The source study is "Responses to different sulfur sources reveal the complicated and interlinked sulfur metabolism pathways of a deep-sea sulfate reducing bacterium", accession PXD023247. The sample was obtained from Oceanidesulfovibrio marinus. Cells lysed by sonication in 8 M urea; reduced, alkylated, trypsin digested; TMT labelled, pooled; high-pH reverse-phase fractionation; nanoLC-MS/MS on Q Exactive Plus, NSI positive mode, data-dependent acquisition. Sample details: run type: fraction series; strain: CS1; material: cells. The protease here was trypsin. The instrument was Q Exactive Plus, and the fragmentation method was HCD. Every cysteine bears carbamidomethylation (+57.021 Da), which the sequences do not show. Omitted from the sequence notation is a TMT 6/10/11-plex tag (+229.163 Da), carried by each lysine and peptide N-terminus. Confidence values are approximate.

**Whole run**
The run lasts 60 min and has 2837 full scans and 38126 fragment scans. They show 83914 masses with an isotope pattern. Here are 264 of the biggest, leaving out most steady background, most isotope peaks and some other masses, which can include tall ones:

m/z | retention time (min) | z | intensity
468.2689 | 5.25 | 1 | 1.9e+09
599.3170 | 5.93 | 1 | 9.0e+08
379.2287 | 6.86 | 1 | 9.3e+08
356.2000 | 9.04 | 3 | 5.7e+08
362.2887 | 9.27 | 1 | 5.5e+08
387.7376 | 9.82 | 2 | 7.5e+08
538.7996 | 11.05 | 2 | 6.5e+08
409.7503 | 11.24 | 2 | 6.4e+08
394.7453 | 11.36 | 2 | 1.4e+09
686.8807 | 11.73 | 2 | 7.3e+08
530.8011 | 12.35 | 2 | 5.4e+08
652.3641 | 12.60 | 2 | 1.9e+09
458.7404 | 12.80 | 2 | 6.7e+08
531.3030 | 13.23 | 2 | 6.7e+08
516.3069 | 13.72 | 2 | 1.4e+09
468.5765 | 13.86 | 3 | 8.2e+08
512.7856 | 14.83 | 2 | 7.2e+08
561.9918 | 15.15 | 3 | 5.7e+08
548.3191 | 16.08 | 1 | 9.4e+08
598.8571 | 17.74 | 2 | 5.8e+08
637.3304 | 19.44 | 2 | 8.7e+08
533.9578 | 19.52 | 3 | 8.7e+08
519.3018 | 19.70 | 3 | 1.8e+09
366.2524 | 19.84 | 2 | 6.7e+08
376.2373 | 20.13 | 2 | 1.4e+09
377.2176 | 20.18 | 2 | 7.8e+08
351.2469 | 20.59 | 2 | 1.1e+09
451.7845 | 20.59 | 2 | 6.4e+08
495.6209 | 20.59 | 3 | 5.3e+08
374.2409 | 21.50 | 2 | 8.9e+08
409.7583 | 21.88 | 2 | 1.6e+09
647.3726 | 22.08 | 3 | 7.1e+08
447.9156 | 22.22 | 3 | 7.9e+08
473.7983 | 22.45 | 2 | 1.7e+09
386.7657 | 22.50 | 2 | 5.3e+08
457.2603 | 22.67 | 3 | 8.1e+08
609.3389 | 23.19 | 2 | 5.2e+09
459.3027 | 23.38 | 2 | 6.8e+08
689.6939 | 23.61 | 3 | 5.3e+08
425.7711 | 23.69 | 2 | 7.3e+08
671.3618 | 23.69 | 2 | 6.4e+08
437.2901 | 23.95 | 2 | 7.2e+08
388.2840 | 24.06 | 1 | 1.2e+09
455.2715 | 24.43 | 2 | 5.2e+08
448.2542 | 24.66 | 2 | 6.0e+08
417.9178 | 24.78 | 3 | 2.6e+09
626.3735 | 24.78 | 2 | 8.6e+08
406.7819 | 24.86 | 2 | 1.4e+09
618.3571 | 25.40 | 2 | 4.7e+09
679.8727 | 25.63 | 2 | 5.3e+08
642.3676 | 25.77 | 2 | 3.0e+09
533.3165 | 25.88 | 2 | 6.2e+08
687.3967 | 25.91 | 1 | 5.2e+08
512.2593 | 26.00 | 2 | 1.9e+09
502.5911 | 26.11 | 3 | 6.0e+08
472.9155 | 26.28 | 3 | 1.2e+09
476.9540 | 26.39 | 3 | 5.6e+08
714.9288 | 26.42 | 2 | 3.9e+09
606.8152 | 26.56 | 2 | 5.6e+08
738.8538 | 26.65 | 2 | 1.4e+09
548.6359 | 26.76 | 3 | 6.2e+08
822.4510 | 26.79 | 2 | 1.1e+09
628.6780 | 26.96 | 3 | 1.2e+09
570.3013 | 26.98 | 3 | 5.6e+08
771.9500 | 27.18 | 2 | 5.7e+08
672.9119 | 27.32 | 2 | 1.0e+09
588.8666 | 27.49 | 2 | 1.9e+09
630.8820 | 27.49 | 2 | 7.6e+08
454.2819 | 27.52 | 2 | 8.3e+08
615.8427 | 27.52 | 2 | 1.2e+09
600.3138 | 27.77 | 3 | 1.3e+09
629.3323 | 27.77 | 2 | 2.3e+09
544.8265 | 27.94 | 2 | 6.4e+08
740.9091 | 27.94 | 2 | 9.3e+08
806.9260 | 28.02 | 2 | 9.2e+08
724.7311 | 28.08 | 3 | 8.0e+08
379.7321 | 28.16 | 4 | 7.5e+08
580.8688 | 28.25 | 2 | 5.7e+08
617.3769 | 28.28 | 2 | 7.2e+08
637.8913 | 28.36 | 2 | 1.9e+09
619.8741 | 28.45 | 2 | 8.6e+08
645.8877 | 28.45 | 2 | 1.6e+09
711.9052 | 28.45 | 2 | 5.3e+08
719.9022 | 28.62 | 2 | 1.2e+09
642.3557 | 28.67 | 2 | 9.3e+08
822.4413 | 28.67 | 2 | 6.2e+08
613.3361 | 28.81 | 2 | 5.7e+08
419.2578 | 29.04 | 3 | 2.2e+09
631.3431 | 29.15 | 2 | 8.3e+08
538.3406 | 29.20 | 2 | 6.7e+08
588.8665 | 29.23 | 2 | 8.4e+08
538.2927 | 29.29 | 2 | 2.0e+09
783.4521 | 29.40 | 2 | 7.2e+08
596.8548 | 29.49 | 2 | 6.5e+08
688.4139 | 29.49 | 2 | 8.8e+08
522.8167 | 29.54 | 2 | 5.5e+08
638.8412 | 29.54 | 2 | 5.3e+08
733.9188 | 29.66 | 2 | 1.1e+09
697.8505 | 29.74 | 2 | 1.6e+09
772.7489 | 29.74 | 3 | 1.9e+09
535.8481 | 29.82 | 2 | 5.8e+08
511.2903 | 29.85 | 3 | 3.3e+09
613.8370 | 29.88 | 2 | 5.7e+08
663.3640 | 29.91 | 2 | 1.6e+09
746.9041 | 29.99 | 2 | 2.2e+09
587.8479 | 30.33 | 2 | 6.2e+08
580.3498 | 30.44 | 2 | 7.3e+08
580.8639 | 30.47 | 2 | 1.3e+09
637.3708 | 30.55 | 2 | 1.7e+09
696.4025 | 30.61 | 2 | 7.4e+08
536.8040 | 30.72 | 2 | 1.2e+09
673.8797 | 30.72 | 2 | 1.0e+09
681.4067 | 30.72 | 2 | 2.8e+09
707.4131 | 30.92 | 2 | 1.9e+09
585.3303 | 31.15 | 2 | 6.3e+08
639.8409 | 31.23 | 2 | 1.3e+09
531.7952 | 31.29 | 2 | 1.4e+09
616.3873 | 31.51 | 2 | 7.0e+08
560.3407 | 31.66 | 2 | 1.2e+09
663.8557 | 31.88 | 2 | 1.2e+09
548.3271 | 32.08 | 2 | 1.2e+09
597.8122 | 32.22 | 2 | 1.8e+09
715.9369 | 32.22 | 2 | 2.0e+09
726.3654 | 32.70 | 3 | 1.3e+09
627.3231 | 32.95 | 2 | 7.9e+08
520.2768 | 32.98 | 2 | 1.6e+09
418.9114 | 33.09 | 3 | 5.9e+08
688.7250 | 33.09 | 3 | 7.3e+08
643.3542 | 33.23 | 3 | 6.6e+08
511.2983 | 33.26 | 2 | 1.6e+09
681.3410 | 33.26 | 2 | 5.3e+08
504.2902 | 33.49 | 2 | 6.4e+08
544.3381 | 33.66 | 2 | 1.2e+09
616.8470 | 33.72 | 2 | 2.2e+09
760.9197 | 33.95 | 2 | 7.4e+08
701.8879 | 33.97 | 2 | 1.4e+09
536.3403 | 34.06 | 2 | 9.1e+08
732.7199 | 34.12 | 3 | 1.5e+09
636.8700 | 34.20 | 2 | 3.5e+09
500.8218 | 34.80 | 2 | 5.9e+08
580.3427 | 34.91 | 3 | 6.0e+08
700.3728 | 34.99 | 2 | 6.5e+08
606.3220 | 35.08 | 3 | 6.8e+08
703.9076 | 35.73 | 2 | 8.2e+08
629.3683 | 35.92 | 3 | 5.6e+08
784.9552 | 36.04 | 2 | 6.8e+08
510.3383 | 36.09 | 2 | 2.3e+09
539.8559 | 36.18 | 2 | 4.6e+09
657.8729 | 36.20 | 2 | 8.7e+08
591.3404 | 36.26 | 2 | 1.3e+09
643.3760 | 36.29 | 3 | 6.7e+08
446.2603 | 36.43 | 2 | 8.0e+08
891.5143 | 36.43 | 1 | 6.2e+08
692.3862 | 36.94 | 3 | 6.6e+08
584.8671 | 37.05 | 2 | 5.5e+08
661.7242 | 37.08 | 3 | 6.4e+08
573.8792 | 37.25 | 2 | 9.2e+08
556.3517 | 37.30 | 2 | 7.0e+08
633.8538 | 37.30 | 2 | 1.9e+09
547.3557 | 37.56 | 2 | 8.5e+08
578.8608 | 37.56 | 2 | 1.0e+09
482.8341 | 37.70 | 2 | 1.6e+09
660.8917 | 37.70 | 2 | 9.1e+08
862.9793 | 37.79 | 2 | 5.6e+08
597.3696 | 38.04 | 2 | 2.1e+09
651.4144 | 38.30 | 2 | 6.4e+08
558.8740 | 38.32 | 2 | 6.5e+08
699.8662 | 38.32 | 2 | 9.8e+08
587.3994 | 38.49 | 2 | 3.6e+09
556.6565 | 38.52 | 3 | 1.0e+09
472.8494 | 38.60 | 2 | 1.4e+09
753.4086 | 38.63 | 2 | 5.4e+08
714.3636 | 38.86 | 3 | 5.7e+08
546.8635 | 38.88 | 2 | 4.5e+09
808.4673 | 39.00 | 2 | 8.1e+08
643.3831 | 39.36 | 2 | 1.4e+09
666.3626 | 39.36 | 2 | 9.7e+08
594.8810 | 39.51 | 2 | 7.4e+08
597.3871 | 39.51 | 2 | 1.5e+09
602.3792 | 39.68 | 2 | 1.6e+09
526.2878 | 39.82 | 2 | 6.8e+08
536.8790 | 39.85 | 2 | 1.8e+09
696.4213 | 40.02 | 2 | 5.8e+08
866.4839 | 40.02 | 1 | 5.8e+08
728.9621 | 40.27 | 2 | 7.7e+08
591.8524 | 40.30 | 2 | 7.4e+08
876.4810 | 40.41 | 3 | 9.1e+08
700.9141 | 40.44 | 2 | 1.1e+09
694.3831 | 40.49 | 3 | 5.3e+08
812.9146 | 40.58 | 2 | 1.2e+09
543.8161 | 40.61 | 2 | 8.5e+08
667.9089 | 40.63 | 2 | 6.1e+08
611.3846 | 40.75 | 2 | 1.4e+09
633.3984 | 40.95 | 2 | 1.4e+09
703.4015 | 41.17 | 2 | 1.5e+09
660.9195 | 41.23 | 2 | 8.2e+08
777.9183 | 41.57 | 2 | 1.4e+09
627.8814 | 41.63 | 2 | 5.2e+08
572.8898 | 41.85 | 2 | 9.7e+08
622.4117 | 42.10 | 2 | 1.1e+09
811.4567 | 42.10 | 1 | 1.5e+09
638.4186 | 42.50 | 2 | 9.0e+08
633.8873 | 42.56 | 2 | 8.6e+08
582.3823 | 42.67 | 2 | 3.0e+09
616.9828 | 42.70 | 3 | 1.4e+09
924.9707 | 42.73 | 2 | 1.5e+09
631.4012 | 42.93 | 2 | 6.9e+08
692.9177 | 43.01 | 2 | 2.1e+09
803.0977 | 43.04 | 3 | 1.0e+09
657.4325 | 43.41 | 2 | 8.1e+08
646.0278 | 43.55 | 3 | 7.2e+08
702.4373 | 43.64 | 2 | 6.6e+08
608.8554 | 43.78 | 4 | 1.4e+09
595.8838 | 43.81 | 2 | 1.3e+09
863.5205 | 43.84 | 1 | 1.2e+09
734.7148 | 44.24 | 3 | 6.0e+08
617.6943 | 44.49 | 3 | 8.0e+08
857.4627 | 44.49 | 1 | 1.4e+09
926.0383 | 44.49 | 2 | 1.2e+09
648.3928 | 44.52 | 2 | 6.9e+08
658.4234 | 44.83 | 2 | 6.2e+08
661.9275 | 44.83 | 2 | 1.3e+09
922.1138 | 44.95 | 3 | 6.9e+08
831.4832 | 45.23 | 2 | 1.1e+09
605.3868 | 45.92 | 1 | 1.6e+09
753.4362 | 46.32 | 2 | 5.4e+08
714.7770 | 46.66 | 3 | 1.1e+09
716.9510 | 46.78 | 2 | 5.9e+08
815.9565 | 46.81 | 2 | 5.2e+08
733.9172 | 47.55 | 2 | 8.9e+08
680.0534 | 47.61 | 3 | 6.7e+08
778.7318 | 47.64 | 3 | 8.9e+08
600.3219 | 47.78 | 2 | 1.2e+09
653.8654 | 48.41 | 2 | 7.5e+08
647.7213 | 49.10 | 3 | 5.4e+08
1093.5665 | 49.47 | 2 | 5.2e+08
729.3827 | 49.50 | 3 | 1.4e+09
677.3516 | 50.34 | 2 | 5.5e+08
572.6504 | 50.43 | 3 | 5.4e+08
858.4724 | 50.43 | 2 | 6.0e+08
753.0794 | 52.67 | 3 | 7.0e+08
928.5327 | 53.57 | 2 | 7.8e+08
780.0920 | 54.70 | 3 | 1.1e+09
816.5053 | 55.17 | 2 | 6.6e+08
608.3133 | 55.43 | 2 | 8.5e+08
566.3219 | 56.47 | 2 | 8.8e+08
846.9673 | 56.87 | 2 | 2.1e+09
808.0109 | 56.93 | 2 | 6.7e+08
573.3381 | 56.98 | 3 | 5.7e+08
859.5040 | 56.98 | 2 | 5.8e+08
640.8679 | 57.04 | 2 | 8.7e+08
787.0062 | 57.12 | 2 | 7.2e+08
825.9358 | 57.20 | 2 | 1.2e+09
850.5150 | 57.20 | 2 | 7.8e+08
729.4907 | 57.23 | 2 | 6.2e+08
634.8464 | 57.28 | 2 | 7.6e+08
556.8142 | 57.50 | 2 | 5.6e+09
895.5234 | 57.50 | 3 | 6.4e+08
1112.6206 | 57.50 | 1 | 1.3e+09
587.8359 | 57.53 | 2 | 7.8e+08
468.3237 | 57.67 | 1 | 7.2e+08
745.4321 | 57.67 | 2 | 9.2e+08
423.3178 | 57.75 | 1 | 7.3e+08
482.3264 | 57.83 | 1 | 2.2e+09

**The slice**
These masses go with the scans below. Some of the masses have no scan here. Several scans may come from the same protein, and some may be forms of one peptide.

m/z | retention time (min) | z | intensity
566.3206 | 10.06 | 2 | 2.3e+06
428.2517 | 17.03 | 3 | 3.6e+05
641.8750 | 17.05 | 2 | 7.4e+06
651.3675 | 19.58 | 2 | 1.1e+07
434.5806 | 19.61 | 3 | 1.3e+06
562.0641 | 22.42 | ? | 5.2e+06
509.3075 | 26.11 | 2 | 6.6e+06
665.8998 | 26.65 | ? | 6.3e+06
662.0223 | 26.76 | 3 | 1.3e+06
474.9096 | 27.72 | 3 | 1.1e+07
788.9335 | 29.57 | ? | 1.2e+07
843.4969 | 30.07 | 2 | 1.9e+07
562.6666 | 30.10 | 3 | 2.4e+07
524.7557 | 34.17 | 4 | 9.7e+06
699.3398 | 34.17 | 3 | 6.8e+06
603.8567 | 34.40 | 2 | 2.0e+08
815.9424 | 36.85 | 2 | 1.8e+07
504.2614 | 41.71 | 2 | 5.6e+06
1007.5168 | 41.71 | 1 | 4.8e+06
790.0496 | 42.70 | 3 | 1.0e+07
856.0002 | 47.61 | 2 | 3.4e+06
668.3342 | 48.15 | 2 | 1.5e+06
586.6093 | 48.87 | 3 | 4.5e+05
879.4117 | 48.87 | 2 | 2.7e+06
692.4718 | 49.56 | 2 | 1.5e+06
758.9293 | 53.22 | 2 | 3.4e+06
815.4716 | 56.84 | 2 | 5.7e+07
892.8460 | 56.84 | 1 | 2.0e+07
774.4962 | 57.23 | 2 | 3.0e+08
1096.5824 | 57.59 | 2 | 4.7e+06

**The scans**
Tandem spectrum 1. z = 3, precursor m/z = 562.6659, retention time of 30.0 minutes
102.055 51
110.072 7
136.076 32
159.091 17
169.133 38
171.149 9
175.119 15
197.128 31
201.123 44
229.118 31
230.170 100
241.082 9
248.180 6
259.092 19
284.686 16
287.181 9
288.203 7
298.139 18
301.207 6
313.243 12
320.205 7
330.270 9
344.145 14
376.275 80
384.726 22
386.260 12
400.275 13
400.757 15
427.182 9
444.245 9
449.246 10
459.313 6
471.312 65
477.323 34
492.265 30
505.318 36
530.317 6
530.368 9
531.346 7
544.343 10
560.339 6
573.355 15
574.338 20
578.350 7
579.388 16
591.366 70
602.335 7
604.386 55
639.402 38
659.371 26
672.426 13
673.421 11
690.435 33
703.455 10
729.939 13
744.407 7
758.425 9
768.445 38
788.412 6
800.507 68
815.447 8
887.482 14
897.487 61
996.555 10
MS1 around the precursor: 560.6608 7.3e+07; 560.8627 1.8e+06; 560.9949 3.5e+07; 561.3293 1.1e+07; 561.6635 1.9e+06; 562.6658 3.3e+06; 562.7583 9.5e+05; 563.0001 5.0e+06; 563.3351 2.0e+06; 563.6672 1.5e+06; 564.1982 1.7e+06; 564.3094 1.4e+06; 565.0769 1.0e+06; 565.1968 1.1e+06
Peaks accounted for: 376.275: y1 | 477.323: y2 | 591.366: y3 | 690.435: y4 | 301.207: b1 | 400.275: b2 | 471.312: b3 | 639.402: b5 | 768.445: b6 | 897.487: b7 | 996.555: b8 | 459.313: y2-H2O | 573.355: y3-H2O | 574.338: y3-NH3 | 287.181: y3-H2O++ | 672.426: y4-H2O | 298.139: int PAE | 427.182: int PAEE | 102.055: immonium E | 230.170: cleaved tag
Leading candidate: AVAPAEEVVNTK
P(correct): 0.99
Source protein: RNA polymerase sigma factor SigA (sigA, A0A6P1ZME2)

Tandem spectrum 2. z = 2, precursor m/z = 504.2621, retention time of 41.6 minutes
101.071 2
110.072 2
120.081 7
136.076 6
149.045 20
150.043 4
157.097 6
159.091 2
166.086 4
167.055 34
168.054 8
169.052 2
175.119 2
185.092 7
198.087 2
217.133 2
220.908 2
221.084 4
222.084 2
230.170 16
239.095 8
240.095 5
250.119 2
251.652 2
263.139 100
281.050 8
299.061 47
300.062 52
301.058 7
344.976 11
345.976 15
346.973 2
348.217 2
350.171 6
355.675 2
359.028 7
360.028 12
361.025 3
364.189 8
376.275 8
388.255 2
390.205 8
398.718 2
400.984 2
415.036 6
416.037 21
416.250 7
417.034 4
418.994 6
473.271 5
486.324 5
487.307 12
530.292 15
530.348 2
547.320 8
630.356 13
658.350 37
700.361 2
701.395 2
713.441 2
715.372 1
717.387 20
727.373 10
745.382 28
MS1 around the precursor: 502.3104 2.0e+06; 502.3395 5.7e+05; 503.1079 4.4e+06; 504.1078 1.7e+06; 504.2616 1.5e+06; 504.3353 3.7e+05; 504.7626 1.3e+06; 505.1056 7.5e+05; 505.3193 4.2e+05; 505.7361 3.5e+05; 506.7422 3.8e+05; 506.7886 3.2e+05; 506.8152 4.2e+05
Peaks accounted for: 166.086: y1 | 263.139: y2 | 350.171: y3 | 416.250: b1 | 473.271: b2 | 530.292: b3 | 658.350: b4 | 745.382: b5 | 727.373: b5-H2O | 388.255: a1 | 630.356: a4 | 717.387: a5 | 101.071: immonium Q | 120.081: immonium F | 159.091: immonium W | 230.170: cleaved tag
Leading candidate: WGGQSPF
P(correct): 0.98
Source protein: Ribonucleoside triphosphate reductase (E8L03_16020, A0ABX6NJY1)

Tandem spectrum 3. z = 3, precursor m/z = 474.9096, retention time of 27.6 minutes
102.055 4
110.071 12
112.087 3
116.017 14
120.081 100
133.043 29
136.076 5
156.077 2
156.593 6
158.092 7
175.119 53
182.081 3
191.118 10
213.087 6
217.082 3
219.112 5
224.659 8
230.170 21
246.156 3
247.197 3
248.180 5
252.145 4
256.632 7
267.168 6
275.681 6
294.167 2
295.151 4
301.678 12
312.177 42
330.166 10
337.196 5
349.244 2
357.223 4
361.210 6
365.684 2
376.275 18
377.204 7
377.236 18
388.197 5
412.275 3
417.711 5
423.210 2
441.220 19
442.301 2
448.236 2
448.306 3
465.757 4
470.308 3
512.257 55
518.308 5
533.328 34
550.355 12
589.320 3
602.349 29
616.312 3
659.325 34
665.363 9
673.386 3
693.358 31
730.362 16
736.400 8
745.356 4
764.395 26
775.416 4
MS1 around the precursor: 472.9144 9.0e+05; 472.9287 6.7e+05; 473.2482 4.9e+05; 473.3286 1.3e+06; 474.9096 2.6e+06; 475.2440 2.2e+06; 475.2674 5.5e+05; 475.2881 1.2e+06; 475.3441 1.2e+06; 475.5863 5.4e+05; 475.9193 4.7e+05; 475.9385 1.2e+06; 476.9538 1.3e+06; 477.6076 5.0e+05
Peaks accounted for: 175.119: y1 | 312.177: y2 | 156.593: y2++ | 441.220: y3 | 512.257: y4 | 256.632: y4++ | 659.325: y5 | 330.166: y5++ | 730.362: y6 | 365.684: y6++ | 377.236: b1 | 533.328: b3 | 693.358: b4 | 764.395: b5 | 158.092: y1-NH3 | 294.167: y2-H2O | 295.151: y2-NH3 | 423.210: y3-H2O | 349.244: a1 | 665.363: a4 | 736.400: a5 | 191.118: int AF-CO | 219.112: int AF | 102.055: immonium E | 110.071: immonium H | 112.087: immonium R-NH3 | 120.081: immonium F | 133.043: immonium C(cam) | 230.170: cleaved tag
Leading candidate: FVGCAFAEHR
P(correct): 0.99
Source protein: PilZ domain-containing protein (E8L03_20450, A0ABX6NKJ8)

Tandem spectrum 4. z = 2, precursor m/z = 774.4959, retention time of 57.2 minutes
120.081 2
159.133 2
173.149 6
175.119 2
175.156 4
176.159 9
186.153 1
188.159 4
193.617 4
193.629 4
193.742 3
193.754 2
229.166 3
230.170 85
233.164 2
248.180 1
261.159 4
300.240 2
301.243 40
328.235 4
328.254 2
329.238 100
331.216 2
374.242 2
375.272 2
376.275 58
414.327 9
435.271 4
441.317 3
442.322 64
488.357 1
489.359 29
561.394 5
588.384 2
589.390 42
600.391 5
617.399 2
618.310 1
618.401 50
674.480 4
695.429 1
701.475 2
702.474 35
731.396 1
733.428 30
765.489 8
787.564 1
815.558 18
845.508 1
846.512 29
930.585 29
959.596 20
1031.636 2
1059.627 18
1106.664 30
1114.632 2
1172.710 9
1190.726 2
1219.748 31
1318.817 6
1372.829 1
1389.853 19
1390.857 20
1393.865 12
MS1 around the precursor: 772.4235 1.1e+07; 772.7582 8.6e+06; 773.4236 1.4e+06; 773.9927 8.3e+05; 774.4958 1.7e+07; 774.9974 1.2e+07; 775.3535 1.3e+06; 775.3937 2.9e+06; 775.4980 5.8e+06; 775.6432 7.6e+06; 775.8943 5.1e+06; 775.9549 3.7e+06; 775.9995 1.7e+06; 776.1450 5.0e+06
Peaks accounted for: 376.275: y1 | 489.359: y2 | 618.401: y3 | 733.428: y4 | 846.512: y5 | 959.596: y6 | 1106.664: y7 | 1219.748: y8 | 329.238: b1 | 442.322: b2 | 589.390: b3 | 702.474: b4 | 815.558: b5 | 930.585: b6 | 1059.627: b7 | 1172.710: b8 | 600.391: y3-H2O | 301.243: a1 | 414.327: a2 | 561.394: a3 | 674.480: a4 | 787.564: a5 | 1031.636: a7 | 765.489: precursor-H2O++ | 233.164: int IF-CO | 261.159: int IF | 374.242: int IFL | 120.081: immonium F | 230.170: cleaved tag
Leading candidate: VIFLLDEIK
P(correct): 0.99
Source protein: RNA polymerase sigma factor SigA (sigA, A0A6P1ZME2)

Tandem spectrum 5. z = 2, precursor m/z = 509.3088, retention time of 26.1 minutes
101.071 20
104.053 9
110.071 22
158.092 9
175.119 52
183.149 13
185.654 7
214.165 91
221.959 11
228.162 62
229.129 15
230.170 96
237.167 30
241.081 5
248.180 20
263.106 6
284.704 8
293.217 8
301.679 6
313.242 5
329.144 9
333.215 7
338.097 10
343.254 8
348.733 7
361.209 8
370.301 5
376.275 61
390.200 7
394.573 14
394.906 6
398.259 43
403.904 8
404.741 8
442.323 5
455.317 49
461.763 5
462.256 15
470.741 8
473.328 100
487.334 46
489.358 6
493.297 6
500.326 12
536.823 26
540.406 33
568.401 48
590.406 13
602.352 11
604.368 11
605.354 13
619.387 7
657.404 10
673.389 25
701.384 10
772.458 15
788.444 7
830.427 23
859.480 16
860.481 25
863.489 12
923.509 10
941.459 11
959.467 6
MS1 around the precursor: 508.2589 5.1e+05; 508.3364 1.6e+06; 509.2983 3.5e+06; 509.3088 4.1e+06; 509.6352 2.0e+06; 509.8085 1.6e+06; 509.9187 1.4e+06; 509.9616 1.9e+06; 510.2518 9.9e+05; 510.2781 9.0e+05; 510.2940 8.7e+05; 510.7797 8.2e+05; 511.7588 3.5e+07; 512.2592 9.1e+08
Peaks accounted for: 175.119: y1 | 657.404: y6 | 361.209: b1 | 602.352: b3 | 673.389: b4 | 772.458: b5 | 158.092: y1-NH3 | 229.129: y2-NH3 | 333.215: a1 | 101.071: immonium Q | 104.053: immonium M | 230.170: cleaved tag
Leading candidate: MLQAVAR
P(correct): 0.70
Source protein: galactitol 2-dehydrogenase (DQK91_11140, A0A6P1ZHL5), if the peptide is right

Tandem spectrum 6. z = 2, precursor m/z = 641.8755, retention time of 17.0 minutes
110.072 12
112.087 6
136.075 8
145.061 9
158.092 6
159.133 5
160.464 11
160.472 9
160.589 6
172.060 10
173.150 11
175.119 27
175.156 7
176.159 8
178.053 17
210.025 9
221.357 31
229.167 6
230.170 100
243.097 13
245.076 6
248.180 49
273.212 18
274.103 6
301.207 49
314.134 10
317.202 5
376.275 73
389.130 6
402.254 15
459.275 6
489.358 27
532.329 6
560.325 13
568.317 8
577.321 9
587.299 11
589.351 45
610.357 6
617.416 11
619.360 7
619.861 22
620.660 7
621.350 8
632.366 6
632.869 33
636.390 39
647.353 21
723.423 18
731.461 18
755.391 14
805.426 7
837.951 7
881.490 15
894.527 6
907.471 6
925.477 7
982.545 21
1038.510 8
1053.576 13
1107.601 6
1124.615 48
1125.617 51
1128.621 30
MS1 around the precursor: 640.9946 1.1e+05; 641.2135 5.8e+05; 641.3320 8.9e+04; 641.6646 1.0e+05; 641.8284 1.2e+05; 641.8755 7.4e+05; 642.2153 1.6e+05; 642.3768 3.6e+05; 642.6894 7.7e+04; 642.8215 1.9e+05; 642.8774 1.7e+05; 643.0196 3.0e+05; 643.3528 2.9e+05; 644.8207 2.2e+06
Peaks accounted for: 376.275: y1 | 636.390: y3 | 723.423: y4 | 881.490: y6 | 982.545: y7 | 301.207: b1 | 402.254: b2 | 459.275: b3 | 560.325: b4 | 647.353: b5 | 907.471: b7 | 619.360: y3-NH3 | 273.212: a1 | 532.329: a4 | 632.869: precursor-H2O++ | 136.075: immonium Y | 230.170: cleaved tag
Leading candidate: ATGTSPYK
P(correct): 0.99
Source protein: PilZ domain-containing protein (E8L03_20450, A0ABX6NKJ8)

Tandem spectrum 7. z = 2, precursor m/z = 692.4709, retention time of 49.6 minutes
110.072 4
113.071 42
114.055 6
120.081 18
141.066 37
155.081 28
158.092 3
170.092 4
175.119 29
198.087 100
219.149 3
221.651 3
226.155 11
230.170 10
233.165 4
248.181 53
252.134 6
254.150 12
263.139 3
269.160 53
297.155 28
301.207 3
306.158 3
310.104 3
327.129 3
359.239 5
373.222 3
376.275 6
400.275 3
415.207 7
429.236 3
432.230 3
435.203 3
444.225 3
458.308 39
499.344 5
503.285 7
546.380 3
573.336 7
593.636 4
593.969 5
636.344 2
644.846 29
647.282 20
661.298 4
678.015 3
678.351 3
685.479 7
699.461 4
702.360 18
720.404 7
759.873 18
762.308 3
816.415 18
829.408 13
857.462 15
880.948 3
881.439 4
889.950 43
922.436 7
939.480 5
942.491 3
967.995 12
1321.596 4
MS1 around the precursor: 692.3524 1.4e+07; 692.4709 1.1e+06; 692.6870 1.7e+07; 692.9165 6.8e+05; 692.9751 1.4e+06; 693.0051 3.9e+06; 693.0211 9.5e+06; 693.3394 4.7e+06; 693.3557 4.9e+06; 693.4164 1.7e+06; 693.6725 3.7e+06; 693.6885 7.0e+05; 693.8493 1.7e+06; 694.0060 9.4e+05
Peaks accounted for: 376.275: y1 | 685.479: y4 | 301.207: b1 | 400.275: b2 | 499.344: b3 | 699.461: b5 | 230.170: cleaved tag
Leading candidate: AVVSLPVLK
P(correct): 0.25
Source protein: DUF362 domain-containing protein (DQK91_00405, A0A6P1ZLP3), if the peptide is right

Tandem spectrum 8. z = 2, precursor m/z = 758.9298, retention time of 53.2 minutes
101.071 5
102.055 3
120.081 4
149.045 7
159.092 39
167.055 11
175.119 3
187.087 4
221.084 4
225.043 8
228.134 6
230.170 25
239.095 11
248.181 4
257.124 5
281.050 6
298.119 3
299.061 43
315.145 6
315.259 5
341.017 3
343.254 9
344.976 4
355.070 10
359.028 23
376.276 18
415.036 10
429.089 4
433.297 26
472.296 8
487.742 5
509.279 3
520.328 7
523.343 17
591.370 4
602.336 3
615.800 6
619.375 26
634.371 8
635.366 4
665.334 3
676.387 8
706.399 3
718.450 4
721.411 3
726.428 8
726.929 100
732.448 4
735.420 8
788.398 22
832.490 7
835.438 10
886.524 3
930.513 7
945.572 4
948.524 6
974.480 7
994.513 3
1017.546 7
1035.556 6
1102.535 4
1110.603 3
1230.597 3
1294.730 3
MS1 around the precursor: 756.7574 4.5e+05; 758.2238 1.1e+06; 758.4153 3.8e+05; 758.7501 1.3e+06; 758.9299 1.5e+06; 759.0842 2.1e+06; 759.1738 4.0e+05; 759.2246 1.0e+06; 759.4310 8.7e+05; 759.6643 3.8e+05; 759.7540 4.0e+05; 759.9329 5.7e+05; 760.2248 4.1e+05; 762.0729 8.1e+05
Peaks accounted for: 376.276: y1 | 523.343: y2 | 343.254: b1 | 472.296: b2 | 732.448: b4 | 994.513: b6 | 721.411: y4-CH4SO | 1110.603: y7-CH4SO | 930.513: b6-CH4SO | 315.259: a1 | 591.370: a3 | 726.929: precursor-CH4SO++ | 102.055: immonium E | 120.081: immonium F | 230.170: cleaved tag
Leading candidate: IEFLM[Oxidation]DFK
P(correct): 0.99
Source protein: 6-carboxy-5,6,7,8-tetrahydropterin synthase (queD, A0ABX6NE14)
Probable second peptide in the scan: GLSDGEWQQVLNVWGK/3 at m/z 758.75, with 433.297: y2 | 602.336: b4 | 619.375: y3 | 718.450: y4 | 788.398: b6 | 832.490: y5 | 945.572: y6 | 974.480: b7 | 1102.535: b8 | 1230.597: b9

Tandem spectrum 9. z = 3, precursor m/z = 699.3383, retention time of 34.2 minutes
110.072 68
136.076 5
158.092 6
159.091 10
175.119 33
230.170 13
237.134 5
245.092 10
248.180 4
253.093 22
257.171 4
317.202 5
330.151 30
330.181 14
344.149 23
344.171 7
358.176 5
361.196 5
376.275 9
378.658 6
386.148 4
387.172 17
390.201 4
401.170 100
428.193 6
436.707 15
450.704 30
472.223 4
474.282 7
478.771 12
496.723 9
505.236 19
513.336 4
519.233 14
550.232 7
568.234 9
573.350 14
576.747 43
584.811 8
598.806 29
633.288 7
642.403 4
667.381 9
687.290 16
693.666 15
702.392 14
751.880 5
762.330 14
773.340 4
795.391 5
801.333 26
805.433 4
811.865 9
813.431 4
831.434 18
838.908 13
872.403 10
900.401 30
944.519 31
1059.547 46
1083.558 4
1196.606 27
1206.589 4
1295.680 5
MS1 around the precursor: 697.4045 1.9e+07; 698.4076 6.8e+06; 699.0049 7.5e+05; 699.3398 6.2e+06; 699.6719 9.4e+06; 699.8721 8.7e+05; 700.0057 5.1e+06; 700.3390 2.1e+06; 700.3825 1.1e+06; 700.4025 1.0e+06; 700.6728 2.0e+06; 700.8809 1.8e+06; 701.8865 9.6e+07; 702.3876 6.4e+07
Peaks accounted for: 175.119: y1 | 361.196: y2 | 474.282: y3 | 573.350: y4 | 702.392: y5 | 831.434: y6 | 944.519: y7 | 1059.547: y8 | 1196.606: y9 | 598.806: y9++ | 1295.680: y10 | 390.201: b1 | 550.232: b2 | 687.290: b3 | 344.149: b3++ | 801.333: b4 | 401.170: b4++ | 900.401: b5 | 450.704: b5++ | 519.233: b6++ | 576.747: b7++ | 633.288: b8++ | 762.330: b10++ | 811.865: b11++ | 158.092: y1-NH3 | 344.171: y2-NH3 | 813.431: y6-H2O | 568.234: b7-NH3++ | 773.340: a4 | 872.403: a5 | 693.666: precursor-NH3+++ | 237.134: int VH | 253.093: int HD | 110.072: immonium H | 159.091: immonium W | 230.170: cleaved tag
Leading candidate: CCHNVHDLEEVLWR
P(correct): 0.99
Source protein: RNA polymerase sigma factor SigA (sigA, A0A6P1ZME2)

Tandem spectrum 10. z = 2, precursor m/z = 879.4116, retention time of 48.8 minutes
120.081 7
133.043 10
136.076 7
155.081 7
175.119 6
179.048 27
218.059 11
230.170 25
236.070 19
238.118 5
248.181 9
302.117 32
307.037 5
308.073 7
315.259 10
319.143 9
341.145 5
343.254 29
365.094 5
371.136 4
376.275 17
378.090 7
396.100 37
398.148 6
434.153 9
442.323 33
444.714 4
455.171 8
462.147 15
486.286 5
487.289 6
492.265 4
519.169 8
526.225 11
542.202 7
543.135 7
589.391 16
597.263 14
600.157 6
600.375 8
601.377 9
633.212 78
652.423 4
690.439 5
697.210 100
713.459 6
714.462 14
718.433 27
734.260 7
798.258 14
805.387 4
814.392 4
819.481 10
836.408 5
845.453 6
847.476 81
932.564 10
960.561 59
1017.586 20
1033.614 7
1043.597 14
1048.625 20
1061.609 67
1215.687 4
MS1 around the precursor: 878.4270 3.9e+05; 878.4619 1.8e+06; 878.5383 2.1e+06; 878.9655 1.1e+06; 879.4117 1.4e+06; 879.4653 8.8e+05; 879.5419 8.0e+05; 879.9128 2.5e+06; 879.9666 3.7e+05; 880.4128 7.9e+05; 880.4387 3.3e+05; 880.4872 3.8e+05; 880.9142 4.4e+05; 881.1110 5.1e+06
Peaks accounted for: 179.048: y1 | 236.070: y2 | 396.100: y3 | 543.135: y4 | 600.157: y5 | 697.210: y6 | 798.258: y7 | 343.254: b1 | 442.323: b2 | 589.391: b3 | 718.433: b4 | 847.476: b5 | 960.561: b6 | 1061.609: b7 | 1215.687: b9 | 218.059: y2-H2O | 378.090: y3-H2O | 633.212: y6-CH4SO | 734.260: y7-CH4SO | 1043.597: b7-H2O | 315.259: a1 | 690.439: a4 | 819.481: a5 | 932.564: a6 | 1033.614: a7 | 155.081: int PG | 302.117: int PGM[Oxidation] | 308.073: int M[Oxidation]C | 365.094: int GM[Oxidation]C | 462.147: int PGM[Oxidation]C | 519.169: int PGM[Oxidation]CG | 120.081: immonium F | 133.043: immonium C(cam) | 230.170: cleaved tag
Leading candidate: IVFEEITPGM[Oxidation]CGC
P(correct): 0.99
Source protein: Ribonucleoside triphosphate reductase (E8L03_16020, A0ABX6NJY1)

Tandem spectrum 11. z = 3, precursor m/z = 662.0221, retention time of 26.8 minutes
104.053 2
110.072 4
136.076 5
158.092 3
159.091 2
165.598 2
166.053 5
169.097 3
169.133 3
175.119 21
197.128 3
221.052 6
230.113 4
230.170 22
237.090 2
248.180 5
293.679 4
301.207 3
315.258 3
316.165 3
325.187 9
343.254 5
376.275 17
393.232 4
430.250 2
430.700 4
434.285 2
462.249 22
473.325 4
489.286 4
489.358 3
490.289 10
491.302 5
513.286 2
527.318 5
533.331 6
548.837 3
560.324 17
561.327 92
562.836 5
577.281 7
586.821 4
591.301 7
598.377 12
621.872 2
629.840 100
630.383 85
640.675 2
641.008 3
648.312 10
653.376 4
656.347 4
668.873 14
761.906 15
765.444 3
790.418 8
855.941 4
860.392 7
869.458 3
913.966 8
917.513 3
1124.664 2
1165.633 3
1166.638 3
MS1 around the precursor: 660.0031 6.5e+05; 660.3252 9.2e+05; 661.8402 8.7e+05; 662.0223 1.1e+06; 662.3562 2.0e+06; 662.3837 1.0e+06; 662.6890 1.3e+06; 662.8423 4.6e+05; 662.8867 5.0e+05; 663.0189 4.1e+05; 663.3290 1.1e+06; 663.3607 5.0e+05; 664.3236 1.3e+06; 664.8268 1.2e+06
Peaks accounted for: 175.119: y1 | 462.249: y4 | 577.281: y5 | 648.312: y6 | 860.392: y8 | 430.700: y8++ | 301.207: b1 | 430.250: b2 | 293.679: b3++ | 527.318: b8++ | 1124.664: b9 | 562.836: b9++ | 668.873: b11++ | 761.906: b13++ | 790.418: b14++ | 855.941: b15++ | 158.092: y1-NH3 | 765.444: b5-NH3 | 656.347: precursor-NH3+++ | 230.113: int ASA | 104.053: immonium M | 230.170: cleaved tag
Leading candidate: AERPVLASAPDAN[Deamidated]GMVR
P(correct): 0.99
Source protein: PilZ domain-containing protein (E8L03_20450, A0ABX6NKJ8)

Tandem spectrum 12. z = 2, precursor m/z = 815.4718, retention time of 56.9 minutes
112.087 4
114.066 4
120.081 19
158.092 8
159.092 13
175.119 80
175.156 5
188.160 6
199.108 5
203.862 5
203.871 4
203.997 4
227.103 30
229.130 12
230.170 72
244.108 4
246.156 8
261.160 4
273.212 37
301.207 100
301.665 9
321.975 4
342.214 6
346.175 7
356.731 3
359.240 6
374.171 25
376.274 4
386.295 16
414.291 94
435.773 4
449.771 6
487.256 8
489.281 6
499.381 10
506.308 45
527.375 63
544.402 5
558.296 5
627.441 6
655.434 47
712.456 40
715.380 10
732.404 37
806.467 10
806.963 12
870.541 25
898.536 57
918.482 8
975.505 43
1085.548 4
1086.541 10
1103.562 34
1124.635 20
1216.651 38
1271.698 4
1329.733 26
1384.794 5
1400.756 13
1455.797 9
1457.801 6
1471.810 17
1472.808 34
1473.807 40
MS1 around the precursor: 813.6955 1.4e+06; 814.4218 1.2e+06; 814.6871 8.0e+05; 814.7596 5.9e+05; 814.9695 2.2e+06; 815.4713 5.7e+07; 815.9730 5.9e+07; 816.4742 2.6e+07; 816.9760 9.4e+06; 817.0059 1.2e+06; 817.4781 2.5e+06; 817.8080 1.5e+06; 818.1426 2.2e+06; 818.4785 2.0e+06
Peaks accounted for: 175.119: y1 | 246.156: y2 | 359.240: y3 | 506.308: y4 | 732.404: y6 | 918.482: y7 | 975.505: y8 | 1103.562: y9 | 1216.651: y10 | 1329.733: y11 | 301.207: b1 | 414.291: b2 | 527.375: b3 | 655.434: b4 | 712.456: b5 | 898.536: b6 | 1124.635: b8 | 1271.698: b9 | 1384.794: b10 | 158.092: y1-NH3 | 229.130: y2-NH3 | 342.214: y3-NH3 | 489.281: y4-NH3 | 715.380: y6-NH3 | 1085.548: y9-H2O | 1086.541: y9-NH3 | 273.212: a1 | 386.295: a2 | 499.381: a3 | 627.441: a4 | 870.541: a6 | 806.467: precursor-H2O++ | 806.963: precursor-NH3++ | 199.108: int PE-CO | 227.103: int PE | 244.108: int GW | 261.160: int FL | 374.171: int PEF | 487.256: int PEFL | 558.296: int PEFLA | 112.087: immonium R-NH3 | 120.081: immonium F | 159.092: immonium W | 230.170: cleaved tag
Leading candidate: ALLQGWPEFLAR
P(correct): 0.99
Source protein: dITP/XTP pyrophosphatase (DQK91_03315, A0A6P1ZMX4)

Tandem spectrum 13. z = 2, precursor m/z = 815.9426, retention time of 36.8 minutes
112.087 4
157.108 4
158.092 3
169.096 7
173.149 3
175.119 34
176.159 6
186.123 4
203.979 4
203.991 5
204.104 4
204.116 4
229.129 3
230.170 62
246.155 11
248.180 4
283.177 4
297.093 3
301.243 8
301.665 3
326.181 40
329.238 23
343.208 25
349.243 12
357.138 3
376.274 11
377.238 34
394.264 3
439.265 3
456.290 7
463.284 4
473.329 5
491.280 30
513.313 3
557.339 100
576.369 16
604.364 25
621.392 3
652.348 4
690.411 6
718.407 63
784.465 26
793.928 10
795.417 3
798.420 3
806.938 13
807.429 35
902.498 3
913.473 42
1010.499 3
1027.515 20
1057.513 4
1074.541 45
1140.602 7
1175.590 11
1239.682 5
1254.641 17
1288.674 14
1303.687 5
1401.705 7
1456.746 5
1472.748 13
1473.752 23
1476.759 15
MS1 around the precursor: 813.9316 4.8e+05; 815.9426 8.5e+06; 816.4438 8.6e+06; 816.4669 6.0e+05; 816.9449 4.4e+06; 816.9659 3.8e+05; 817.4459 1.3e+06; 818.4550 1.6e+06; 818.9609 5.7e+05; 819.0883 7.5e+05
Peaks accounted for: 175.119: y1 | 246.155: y2 | 343.208: y3 | 456.290: y4 | 557.339: y5 | 913.473: y9 | 1027.515: y10 | 1140.602: y11 | 1254.641: y12 | 377.238: b1 | 491.280: b2 | 604.364: b3 | 718.407: b4 | 902.498: b6 | 1074.541: b8 | 1175.590: b9 | 1288.674: b10 | 157.108: y1-H2O | 158.092: y1-NH3 | 229.129: y2-NH3 | 326.181: y3-NH3 | 439.265: y4-NH3 | 1057.513: b8-NH3 | 349.243: a1 | 463.284: a2 | 576.369: a3 | 690.411: a4 | 806.938: precursor-H2O++ | 807.429: precursor-NH3++ | 169.096: int PA | 357.138: int PSGD | 112.087: immonium R-NH3 | 230.170: cleaved tag
Leading candidate: FNLNPSGDTLPAR
P(correct): 0.99
Source protein: PilZ domain-containing protein (E8L03_20450, A0ABX6NKJ8)

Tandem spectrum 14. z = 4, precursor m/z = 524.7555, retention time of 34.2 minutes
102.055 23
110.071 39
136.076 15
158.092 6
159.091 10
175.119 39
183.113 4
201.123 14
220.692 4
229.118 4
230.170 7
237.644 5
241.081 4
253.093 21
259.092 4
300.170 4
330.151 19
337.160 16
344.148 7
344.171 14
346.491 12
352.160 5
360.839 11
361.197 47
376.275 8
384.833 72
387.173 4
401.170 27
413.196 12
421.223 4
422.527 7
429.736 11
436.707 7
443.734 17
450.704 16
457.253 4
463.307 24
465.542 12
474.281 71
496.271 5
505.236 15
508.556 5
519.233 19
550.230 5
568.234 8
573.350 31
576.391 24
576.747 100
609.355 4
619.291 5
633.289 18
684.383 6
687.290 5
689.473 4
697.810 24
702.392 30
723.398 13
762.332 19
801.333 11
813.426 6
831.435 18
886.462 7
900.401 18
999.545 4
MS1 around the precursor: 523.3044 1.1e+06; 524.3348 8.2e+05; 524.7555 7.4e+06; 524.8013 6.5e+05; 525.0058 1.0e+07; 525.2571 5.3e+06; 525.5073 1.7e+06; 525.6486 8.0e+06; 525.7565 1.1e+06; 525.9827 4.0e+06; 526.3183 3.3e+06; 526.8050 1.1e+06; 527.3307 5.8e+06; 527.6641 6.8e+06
Same neutral mass as scan 9, at another charge and at about the same time. Shared peaks include that scan's b8++, b10++, y1, y2, y3, y4, y5 and y6.
Peaks accounted for: 175.119: y1 | 361.197: y2 | 474.281: y3 | 237.644: y3++ | 573.350: y4 | 702.392: y5 | 831.435: y6 | 550.230: b2 | 687.290: b3 | 344.148: b3++ | 801.333: b4 | 401.170: b4++ | 900.401: b5 | 450.704: b5++ | 519.233: b6++ | 346.491: b6+++ | 576.747: b7++ | 384.833: b7+++ | 633.289: b8++ | 422.527: b8+++ | 697.810: b9++ | 465.542: b9+++ | 762.332: b10++ | 508.556: b10+++ | 158.092: y1-NH3 | 344.171: y2-NH3 | 457.253: y3-NH3 | 684.383: y5-H2O | 813.426: y6-H2O | 568.234: b7-NH3++ | 201.123: int DL-CO | 229.118: int DL | 241.081: int EE-H2O | 253.093: int HD | 259.092: int EE | 300.170: int LW | 352.160: int VHD | 102.055: immonium E | 110.071: immonium H | 159.091: immonium W | 230.170: cleaved tag
Leading candidate: CCHNVHDLEEVLWR
P(correct): 0.99
Source protein: RNA polymerase sigma factor SigA (sigA, A0A6P1ZME2)
Probable second peptide in the scan: HEINYLLSK/3 at m/z 525.65, with 376.275: y1 | 463.307: y2 | 496.271: b2 | 576.391: y3 | 609.355: b3 | 689.473: y4 | 723.398: b4 | 886.462: b5 | 999.545: b6

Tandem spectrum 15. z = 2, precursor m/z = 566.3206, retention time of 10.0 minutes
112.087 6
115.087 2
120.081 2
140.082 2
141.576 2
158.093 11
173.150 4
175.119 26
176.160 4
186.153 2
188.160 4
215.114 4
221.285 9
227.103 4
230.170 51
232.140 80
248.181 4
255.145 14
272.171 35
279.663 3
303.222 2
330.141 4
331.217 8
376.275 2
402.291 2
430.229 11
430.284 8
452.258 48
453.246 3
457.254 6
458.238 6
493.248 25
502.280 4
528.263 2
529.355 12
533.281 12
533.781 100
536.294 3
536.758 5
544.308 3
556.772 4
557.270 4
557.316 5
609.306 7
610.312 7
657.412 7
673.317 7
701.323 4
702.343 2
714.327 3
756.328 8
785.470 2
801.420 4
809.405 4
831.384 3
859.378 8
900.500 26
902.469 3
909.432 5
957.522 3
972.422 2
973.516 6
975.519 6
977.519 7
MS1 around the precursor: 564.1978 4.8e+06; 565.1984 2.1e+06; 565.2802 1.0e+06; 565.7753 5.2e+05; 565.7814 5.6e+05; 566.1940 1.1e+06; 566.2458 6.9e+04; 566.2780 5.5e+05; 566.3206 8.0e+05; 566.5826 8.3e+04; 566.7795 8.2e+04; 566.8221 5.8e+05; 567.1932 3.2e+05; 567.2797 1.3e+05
Peaks accounted for: 175.119: y1 | 232.140: y2 | 801.420: y7 | 331.217: b1 | 430.284: b2 | 529.355: b3 | 657.412: b4 | 785.470: b5 | 900.500: b6 | 957.522: b7 | 158.093: y1-NH3 | 215.114: y2-NH3 | 330.141: y3-NH3 | 303.222: a1 | 402.291: a2 | 557.316: precursor-H2O++ | 112.087: immonium R-NH3 | 230.170: cleaved tag
Leading candidate: TVVQQDGR
P(correct): 0.99
Source protein: DUF362 domain-containing protein (DQK91_00405, A0A6P1ZLP3)

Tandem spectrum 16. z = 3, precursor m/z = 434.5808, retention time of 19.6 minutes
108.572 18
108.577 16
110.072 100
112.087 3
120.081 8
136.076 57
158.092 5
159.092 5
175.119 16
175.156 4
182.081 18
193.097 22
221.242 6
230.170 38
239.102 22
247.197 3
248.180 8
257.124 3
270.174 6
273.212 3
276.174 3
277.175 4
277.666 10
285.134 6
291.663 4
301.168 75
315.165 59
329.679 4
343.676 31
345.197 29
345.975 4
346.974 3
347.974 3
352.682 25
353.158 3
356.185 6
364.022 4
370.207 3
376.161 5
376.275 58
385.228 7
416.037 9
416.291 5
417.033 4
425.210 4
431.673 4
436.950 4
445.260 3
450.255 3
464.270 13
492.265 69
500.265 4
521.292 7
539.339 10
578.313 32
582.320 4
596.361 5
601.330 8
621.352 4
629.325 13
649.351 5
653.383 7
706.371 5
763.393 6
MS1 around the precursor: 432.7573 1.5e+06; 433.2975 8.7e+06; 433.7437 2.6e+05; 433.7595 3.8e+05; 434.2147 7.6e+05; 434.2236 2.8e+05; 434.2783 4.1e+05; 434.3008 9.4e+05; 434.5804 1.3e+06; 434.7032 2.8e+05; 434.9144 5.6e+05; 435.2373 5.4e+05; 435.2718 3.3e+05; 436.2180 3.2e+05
Peaks accounted for: 376.275: y1 | 539.339: y2 | 270.174: y2++ | 596.361: y3 | 653.383: y4 | 450.255: b2 | 521.292: b3 | 578.313: b4 | 649.351: b5 | 706.371: b6 | 763.393: b7 | 621.352: a5 | 257.124: int GAGA | 136.076: immonium Y | 230.170: cleaved tag
Leading candidate: YGAGAGGYK
P(correct): 0.99
Source protein: DUF362 domain-containing protein (DQK91_00405, A0A6P1ZLP3)

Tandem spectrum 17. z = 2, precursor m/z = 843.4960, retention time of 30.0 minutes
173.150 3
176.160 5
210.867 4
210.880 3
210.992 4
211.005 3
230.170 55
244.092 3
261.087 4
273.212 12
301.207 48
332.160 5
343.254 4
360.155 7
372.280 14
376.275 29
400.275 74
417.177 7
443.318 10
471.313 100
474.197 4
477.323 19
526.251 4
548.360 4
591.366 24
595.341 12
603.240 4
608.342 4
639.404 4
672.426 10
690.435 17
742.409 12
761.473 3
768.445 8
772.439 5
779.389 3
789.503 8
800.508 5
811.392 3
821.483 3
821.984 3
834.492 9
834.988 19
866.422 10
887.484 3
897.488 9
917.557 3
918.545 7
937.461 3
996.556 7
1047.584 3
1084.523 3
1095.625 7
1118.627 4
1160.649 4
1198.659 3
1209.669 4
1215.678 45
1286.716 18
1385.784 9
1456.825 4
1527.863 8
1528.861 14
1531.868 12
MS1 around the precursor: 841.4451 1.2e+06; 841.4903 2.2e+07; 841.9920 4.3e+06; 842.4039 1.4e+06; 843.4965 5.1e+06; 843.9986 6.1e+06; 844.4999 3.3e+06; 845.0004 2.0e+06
The same neutral mass as scan 1, in a different charge state and at about the same time. The peaks in common include scan 1's b5, b6, b7, b8, y1, y2, y3 and y4.
Peaks accounted for: 376.275: y1 | 477.323: y2 | 591.366: y3 | 690.435: y4 | 789.503: y5 | 918.545: y6 | 1047.584: y7 | 1118.627: y8 | 1215.678: y9 | 608.342: y9++ | 1286.716: y10 | 1385.784: y11 | 301.207: b1 | 400.275: b2 | 471.313: b3 | 639.404: b5 | 768.445: b6 | 897.488: b7 | 996.556: b8 | 1095.625: b9 | 1209.669: b10 | 672.426: y4-H2O | 1198.659: y9-NH3 | 273.212: a1 | 372.280: a2 | 443.318: a3 | 834.492: precursor-H2O++ | 834.988: precursor-NH3++ | 526.251: int PAEEV | 230.170: cleaved tag
Leading candidate: AVAPAEEVVNTK
P(correct): 0.99
Source protein: RNA polymerase sigma factor SigA (sigA, A0A6P1ZME2)

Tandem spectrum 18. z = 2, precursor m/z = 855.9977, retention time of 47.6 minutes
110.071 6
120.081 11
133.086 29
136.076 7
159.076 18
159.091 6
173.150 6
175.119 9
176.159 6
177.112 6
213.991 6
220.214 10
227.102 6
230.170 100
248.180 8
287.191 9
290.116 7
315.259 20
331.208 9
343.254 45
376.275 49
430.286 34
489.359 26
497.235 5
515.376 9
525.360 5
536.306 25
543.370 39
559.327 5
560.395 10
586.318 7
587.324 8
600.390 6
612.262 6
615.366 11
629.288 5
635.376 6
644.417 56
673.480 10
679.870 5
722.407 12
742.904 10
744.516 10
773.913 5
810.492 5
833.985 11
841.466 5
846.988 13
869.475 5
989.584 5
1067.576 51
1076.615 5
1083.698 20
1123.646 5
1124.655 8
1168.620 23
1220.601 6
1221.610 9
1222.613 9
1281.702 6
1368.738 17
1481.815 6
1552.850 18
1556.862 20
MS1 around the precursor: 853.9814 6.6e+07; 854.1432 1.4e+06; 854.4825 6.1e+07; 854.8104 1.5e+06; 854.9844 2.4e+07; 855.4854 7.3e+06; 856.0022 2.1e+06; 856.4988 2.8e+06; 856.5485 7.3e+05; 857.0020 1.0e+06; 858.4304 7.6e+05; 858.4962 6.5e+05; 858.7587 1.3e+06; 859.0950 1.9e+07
Peaks accounted for: 376.275: y1 | 536.306: y2 | 635.376: y3 | 722.407: y4 | 869.475: y5 | 1067.576: y7 | 1168.620: y8 | 1281.702: y9 | 1368.738: y10 | 343.254: b1 | 430.286: b2 | 543.370: b3 | 644.417: b4 | 989.584: b7 | 1076.615: b8 | 525.360: b3-H2O | 315.259: a1 | 515.376: a3 | 846.988: precursor-H2O++ | 120.081: immonium F | 230.170: cleaved tag
Leading candidate: LSITPTFSVCK
P(correct): 0.99
Source protein: Ribonucleoside triphosphate reductase (E8L03_16020, A0ABX6NJY1)

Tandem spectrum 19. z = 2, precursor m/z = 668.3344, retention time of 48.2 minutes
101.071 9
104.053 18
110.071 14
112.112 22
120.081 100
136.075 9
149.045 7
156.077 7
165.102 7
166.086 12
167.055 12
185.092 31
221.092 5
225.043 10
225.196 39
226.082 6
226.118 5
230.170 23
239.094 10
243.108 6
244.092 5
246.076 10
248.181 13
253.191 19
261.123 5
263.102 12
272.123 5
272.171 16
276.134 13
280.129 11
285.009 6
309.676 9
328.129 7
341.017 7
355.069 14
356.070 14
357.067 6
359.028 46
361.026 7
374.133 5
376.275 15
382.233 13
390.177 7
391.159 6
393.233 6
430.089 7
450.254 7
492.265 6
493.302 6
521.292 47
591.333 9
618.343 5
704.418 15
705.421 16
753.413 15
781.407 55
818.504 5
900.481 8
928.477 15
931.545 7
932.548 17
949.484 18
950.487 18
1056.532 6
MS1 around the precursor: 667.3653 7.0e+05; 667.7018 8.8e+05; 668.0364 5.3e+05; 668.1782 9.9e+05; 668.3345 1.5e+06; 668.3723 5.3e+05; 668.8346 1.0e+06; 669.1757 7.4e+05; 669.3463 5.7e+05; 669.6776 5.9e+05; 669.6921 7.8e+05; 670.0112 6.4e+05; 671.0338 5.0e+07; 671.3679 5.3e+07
Peaks accounted for: 166.086: y1 | 280.129: y2 | 393.233: b1 | 450.254: b2 | 521.292: b3 | 618.343: b4 | 781.407: b5 | 928.477: b6 | 1056.532: b7 | 263.102: y2-NH3 | 390.177: y3-H2O | 391.159: y3-NH3 | 493.302: a3 | 753.413: a5 | 900.481: a6 | 226.118: int GAP | 101.071: immonium Q | 120.081: immonium F | 136.075: immonium Y | 230.170: cleaved tag
Leading candidate: YGAPYFQNF
P(correct): 0.99
Source protein: Ribonucleoside triphosphate reductase (E8L03_16020, A0ABX6NJY1)

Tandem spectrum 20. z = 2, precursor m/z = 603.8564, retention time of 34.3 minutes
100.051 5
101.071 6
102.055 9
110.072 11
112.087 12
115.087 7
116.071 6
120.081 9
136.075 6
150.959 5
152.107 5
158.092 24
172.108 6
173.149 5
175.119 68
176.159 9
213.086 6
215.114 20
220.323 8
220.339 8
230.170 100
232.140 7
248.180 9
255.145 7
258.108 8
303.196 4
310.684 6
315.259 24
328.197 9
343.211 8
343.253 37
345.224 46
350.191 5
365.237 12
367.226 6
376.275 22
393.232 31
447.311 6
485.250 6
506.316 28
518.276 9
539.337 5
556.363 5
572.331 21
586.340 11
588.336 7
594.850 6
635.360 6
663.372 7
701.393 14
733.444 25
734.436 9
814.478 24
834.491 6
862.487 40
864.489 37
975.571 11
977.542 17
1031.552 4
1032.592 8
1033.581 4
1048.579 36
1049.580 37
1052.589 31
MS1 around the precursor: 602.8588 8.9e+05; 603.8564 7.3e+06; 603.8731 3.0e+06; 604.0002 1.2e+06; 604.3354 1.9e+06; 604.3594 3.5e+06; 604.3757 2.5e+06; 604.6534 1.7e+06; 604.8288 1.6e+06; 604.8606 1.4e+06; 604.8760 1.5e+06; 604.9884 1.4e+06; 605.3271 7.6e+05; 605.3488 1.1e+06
Peaks accounted for: 175.119: y1 | 232.140: y2 | 345.224: y3 | 701.393: y6 | 814.478: y7 | 393.232: b1 | 506.316: b2 | 733.444: b4 | 862.487: b5 | 975.571: b6 | 1032.592: b7 | 158.092: y1-NH3 | 215.114: y2-NH3 | 328.197: y3-NH3 | 365.237: a1 | 834.491: a5 | 594.850: precursor-H2O++ | 101.071: immonium Q | 102.055: immonium E | 112.087: immonium R-NH3 | 136.075: immonium Y | 230.170: cleaved tag
Leading candidate: YLVQELGR
P(correct): 0.99
Source protein: RNA polymerase sigma factor SigA (sigA, A0A6P1ZME2)

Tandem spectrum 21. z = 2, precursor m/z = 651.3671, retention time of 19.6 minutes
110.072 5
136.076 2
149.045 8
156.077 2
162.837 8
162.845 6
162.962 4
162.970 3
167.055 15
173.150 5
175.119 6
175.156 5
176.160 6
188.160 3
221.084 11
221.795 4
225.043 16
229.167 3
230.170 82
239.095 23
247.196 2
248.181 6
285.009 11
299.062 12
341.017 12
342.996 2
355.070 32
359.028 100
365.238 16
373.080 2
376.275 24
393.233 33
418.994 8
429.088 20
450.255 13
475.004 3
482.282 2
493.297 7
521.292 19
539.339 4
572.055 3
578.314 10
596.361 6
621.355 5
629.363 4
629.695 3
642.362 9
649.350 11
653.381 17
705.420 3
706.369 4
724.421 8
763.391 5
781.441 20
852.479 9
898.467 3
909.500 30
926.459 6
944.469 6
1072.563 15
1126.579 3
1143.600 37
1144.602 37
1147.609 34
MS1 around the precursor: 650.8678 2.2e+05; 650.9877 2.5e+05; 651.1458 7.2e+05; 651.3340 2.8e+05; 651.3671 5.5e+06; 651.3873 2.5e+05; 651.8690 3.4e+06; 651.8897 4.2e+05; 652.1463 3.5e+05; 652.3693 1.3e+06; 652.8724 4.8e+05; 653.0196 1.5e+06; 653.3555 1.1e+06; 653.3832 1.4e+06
The same neutral mass as scan 16, at another charge and at about the same time. Recurring here: scan 16's b4, b5, b6, b7, y1, y2, y3 and y4.
Peaks accounted for: 376.275: y1 | 539.339: y2 | 596.361: y3 | 653.381: y4 | 724.421: y5 | 781.441: y6 | 852.479: y7 | 909.500: y8 | 393.233: b1 | 450.255: b2 | 521.292: b3 | 578.314: b4 | 649.350: b5 | 706.369: b6 | 763.391: b7 | 926.459: b8 | 365.238: a1 | 493.297: a3 | 621.355: a5 | 898.467: a8 | 642.362: precursor-H2O++ | 136.076: immonium Y | 230.170: cleaved tag
Leading candidate: YGAGAGGYK
P(correct): 0.99
Source protein: DUF362 domain-containing protein (DQK91_00405, A0A6P1ZLP3)

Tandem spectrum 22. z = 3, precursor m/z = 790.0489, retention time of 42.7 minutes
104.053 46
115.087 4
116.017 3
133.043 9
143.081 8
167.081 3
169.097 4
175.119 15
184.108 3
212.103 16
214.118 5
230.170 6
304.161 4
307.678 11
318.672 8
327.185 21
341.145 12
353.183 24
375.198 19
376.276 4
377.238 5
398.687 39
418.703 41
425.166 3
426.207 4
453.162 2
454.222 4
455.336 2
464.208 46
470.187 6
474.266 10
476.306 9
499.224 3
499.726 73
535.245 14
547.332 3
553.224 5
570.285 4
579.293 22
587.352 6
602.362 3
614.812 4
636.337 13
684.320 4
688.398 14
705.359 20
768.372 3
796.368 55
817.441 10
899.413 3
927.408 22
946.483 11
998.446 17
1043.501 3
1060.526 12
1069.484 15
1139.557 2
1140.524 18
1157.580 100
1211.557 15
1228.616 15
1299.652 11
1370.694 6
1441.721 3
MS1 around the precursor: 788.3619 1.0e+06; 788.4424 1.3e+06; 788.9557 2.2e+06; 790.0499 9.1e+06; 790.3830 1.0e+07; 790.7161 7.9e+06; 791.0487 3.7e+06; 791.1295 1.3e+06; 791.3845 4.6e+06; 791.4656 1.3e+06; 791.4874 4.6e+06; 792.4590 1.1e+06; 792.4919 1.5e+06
Peaks accounted for: 175.119: y1 | 304.161: y2 | 375.198: y3 | 474.266: y4 | 587.352: y5 | 688.398: y6 | 817.441: y7 | 946.483: y8 | 1060.526: y9 | 1157.580: y10 | 579.293: y10++ | 1228.616: y11 | 614.812: y11++ | 1299.652: y12 | 1370.694: y13 | 1441.721: y14 | 377.238: b1 | 476.306: b2 | 636.337: b3 | 796.368: b4 | 927.408: b5 | 998.446: b6 | 1069.484: b7 | 1140.524: b8 | 1211.557: b9 | 1043.501: y9-NH3 | 570.285: y10-H2O++ | 768.372: a4 | 899.413: a5 | 115.087: int AA-CO | 143.081: int AA | 169.097: int AP | 184.108: int PN-CO | 212.103: int PN | 214.118: int AAA | 341.145: int PNE | 470.187: int PNEE | 684.320: int PNEETL | 104.053: immonium M | 133.043: immonium C(cam) | 230.170: cleaved tag
Leading candidate: FVCCMAAAAPNEETLVAER
P(correct): 0.99
Source protein: dITP/XTP pyrophosphatase (DQK91_03315, A0A6P1ZMX4)

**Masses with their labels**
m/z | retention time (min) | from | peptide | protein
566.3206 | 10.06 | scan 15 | TVVQQDGR | DUF362 domain-containing protein (A0A6P1ZLP3)
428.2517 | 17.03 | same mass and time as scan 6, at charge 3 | ATGTSPYK | PilZ domain-containing protein (A0ABX6NKJ8)
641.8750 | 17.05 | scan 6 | ATGTSPYK | PilZ domain-containing protein (A0ABX6NKJ8)
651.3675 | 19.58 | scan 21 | YGAGAGGYK | DUF362 domain-containing protein (A0A6P1ZLP3)
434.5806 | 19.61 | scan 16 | YGAGAGGYK | DUF362 domain-containing protein (A0A6P1ZLP3)
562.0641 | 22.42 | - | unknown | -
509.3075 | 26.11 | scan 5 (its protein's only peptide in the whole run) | MLQAVAR (uncertain) | galactitol 2-dehydrogenase (A0A6P1ZHL5), if the peptide is right (rests on one peptide)
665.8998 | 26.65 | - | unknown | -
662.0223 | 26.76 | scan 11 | AERPVLASAPDAN[Deamidated]GMVR | PilZ domain-containing protein (A0ABX6NKJ8)
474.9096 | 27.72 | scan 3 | FVGCAFAEHR | PilZ domain-containing protein (A0ABX6NKJ8)
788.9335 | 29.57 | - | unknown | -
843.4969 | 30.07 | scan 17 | AVAPAEEVVNTK | sigA
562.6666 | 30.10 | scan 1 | AVAPAEEVVNTK | sigA
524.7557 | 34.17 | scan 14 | CCHNVHDLEEVLWR | sigA
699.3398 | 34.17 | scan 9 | CCHNVHDLEEVLWR | sigA
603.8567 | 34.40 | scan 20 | YLVQELGR | sigA
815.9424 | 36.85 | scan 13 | FNLNPSGDTLPAR | PilZ domain-containing protein (A0ABX6NKJ8)
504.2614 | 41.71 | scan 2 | WGGQSPF | Ribonucleoside triphosphate reductase (A0ABX6NJY1)
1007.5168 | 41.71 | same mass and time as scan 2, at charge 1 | WGGQSPF | Ribonucleoside triphosphate reductase (A0ABX6NJY1)
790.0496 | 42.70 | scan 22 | FVCCMAAAAPNEETLVAER | dITP/XTP pyrophosphatase (A0A6P1ZMX4)
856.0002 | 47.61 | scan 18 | LSITPTFSVCK | Ribonucleoside triphosphate reductase (A0ABX6NJY1)
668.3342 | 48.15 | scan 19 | YGAPYFQNF | Ribonucleoside triphosphate reductase (A0ABX6NJY1)
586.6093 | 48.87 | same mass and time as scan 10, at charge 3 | IVFEEITPGM[Oxidation]CGC | Ribonucleoside triphosphate reductase (A0ABX6NJY1)
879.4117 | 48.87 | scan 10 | IVFEEITPGM[Oxidation]CGC | Ribonucleoside triphosphate reductase (A0ABX6NJY1)
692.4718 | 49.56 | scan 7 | AVVSLPVLK (only a guess) | DUF362 domain-containing protein (A0A6P1ZLP3), if the peptide is right
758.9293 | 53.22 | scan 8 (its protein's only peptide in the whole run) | IEFLM[Oxidation]DFK | queD (rests on one peptide)
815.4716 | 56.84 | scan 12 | ALLQGWPEFLAR | dITP/XTP pyrophosphatase (A0A6P1ZMX4)
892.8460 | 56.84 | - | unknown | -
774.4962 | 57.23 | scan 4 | VIFLLDEIK | sigA
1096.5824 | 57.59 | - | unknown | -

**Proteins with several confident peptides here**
- Scans 1, 4, 9, 14, 17 and 20: 4 peptides of RNA polymerase sigma factor SigA (sigA, A0A6P1ZME2). These scans cover residues 184-192, 327-340, 445-452 and 504-515 of its 589 residues.
- Scans 2, 10, 18 and 19: 4 peptides of Ribonucleoside triphosphate reductase (E8L03_16020, A0ABX6NJY1). These scans cover residues 261-267, 354-362, 619-629 and 676-688 of its 688 residues.
- Scans 3, 6, 11 and 13: 4 peptides of PilZ domain-containing protein (E8L03_20450, A0ABX6NKJ8). These scans cover residues 2-18, 140-160 and 534-543 of its 555 residues.
- Scans 12 and 22: 2 peptides of dITP/XTP pyrophosphatase (DQK91_03315, A0A6P1ZMX4). These scans cover residues 127-145 and 196-207 of its 212 residues.
- Scans 15, 16 and 21: 2 peptides of DUF362 domain-containing protein (DQK91_00405, A0A6P1ZLP3). These scans cover residues 2-9 and 180-188 of its 265 residues. Scan 7 may belong here too.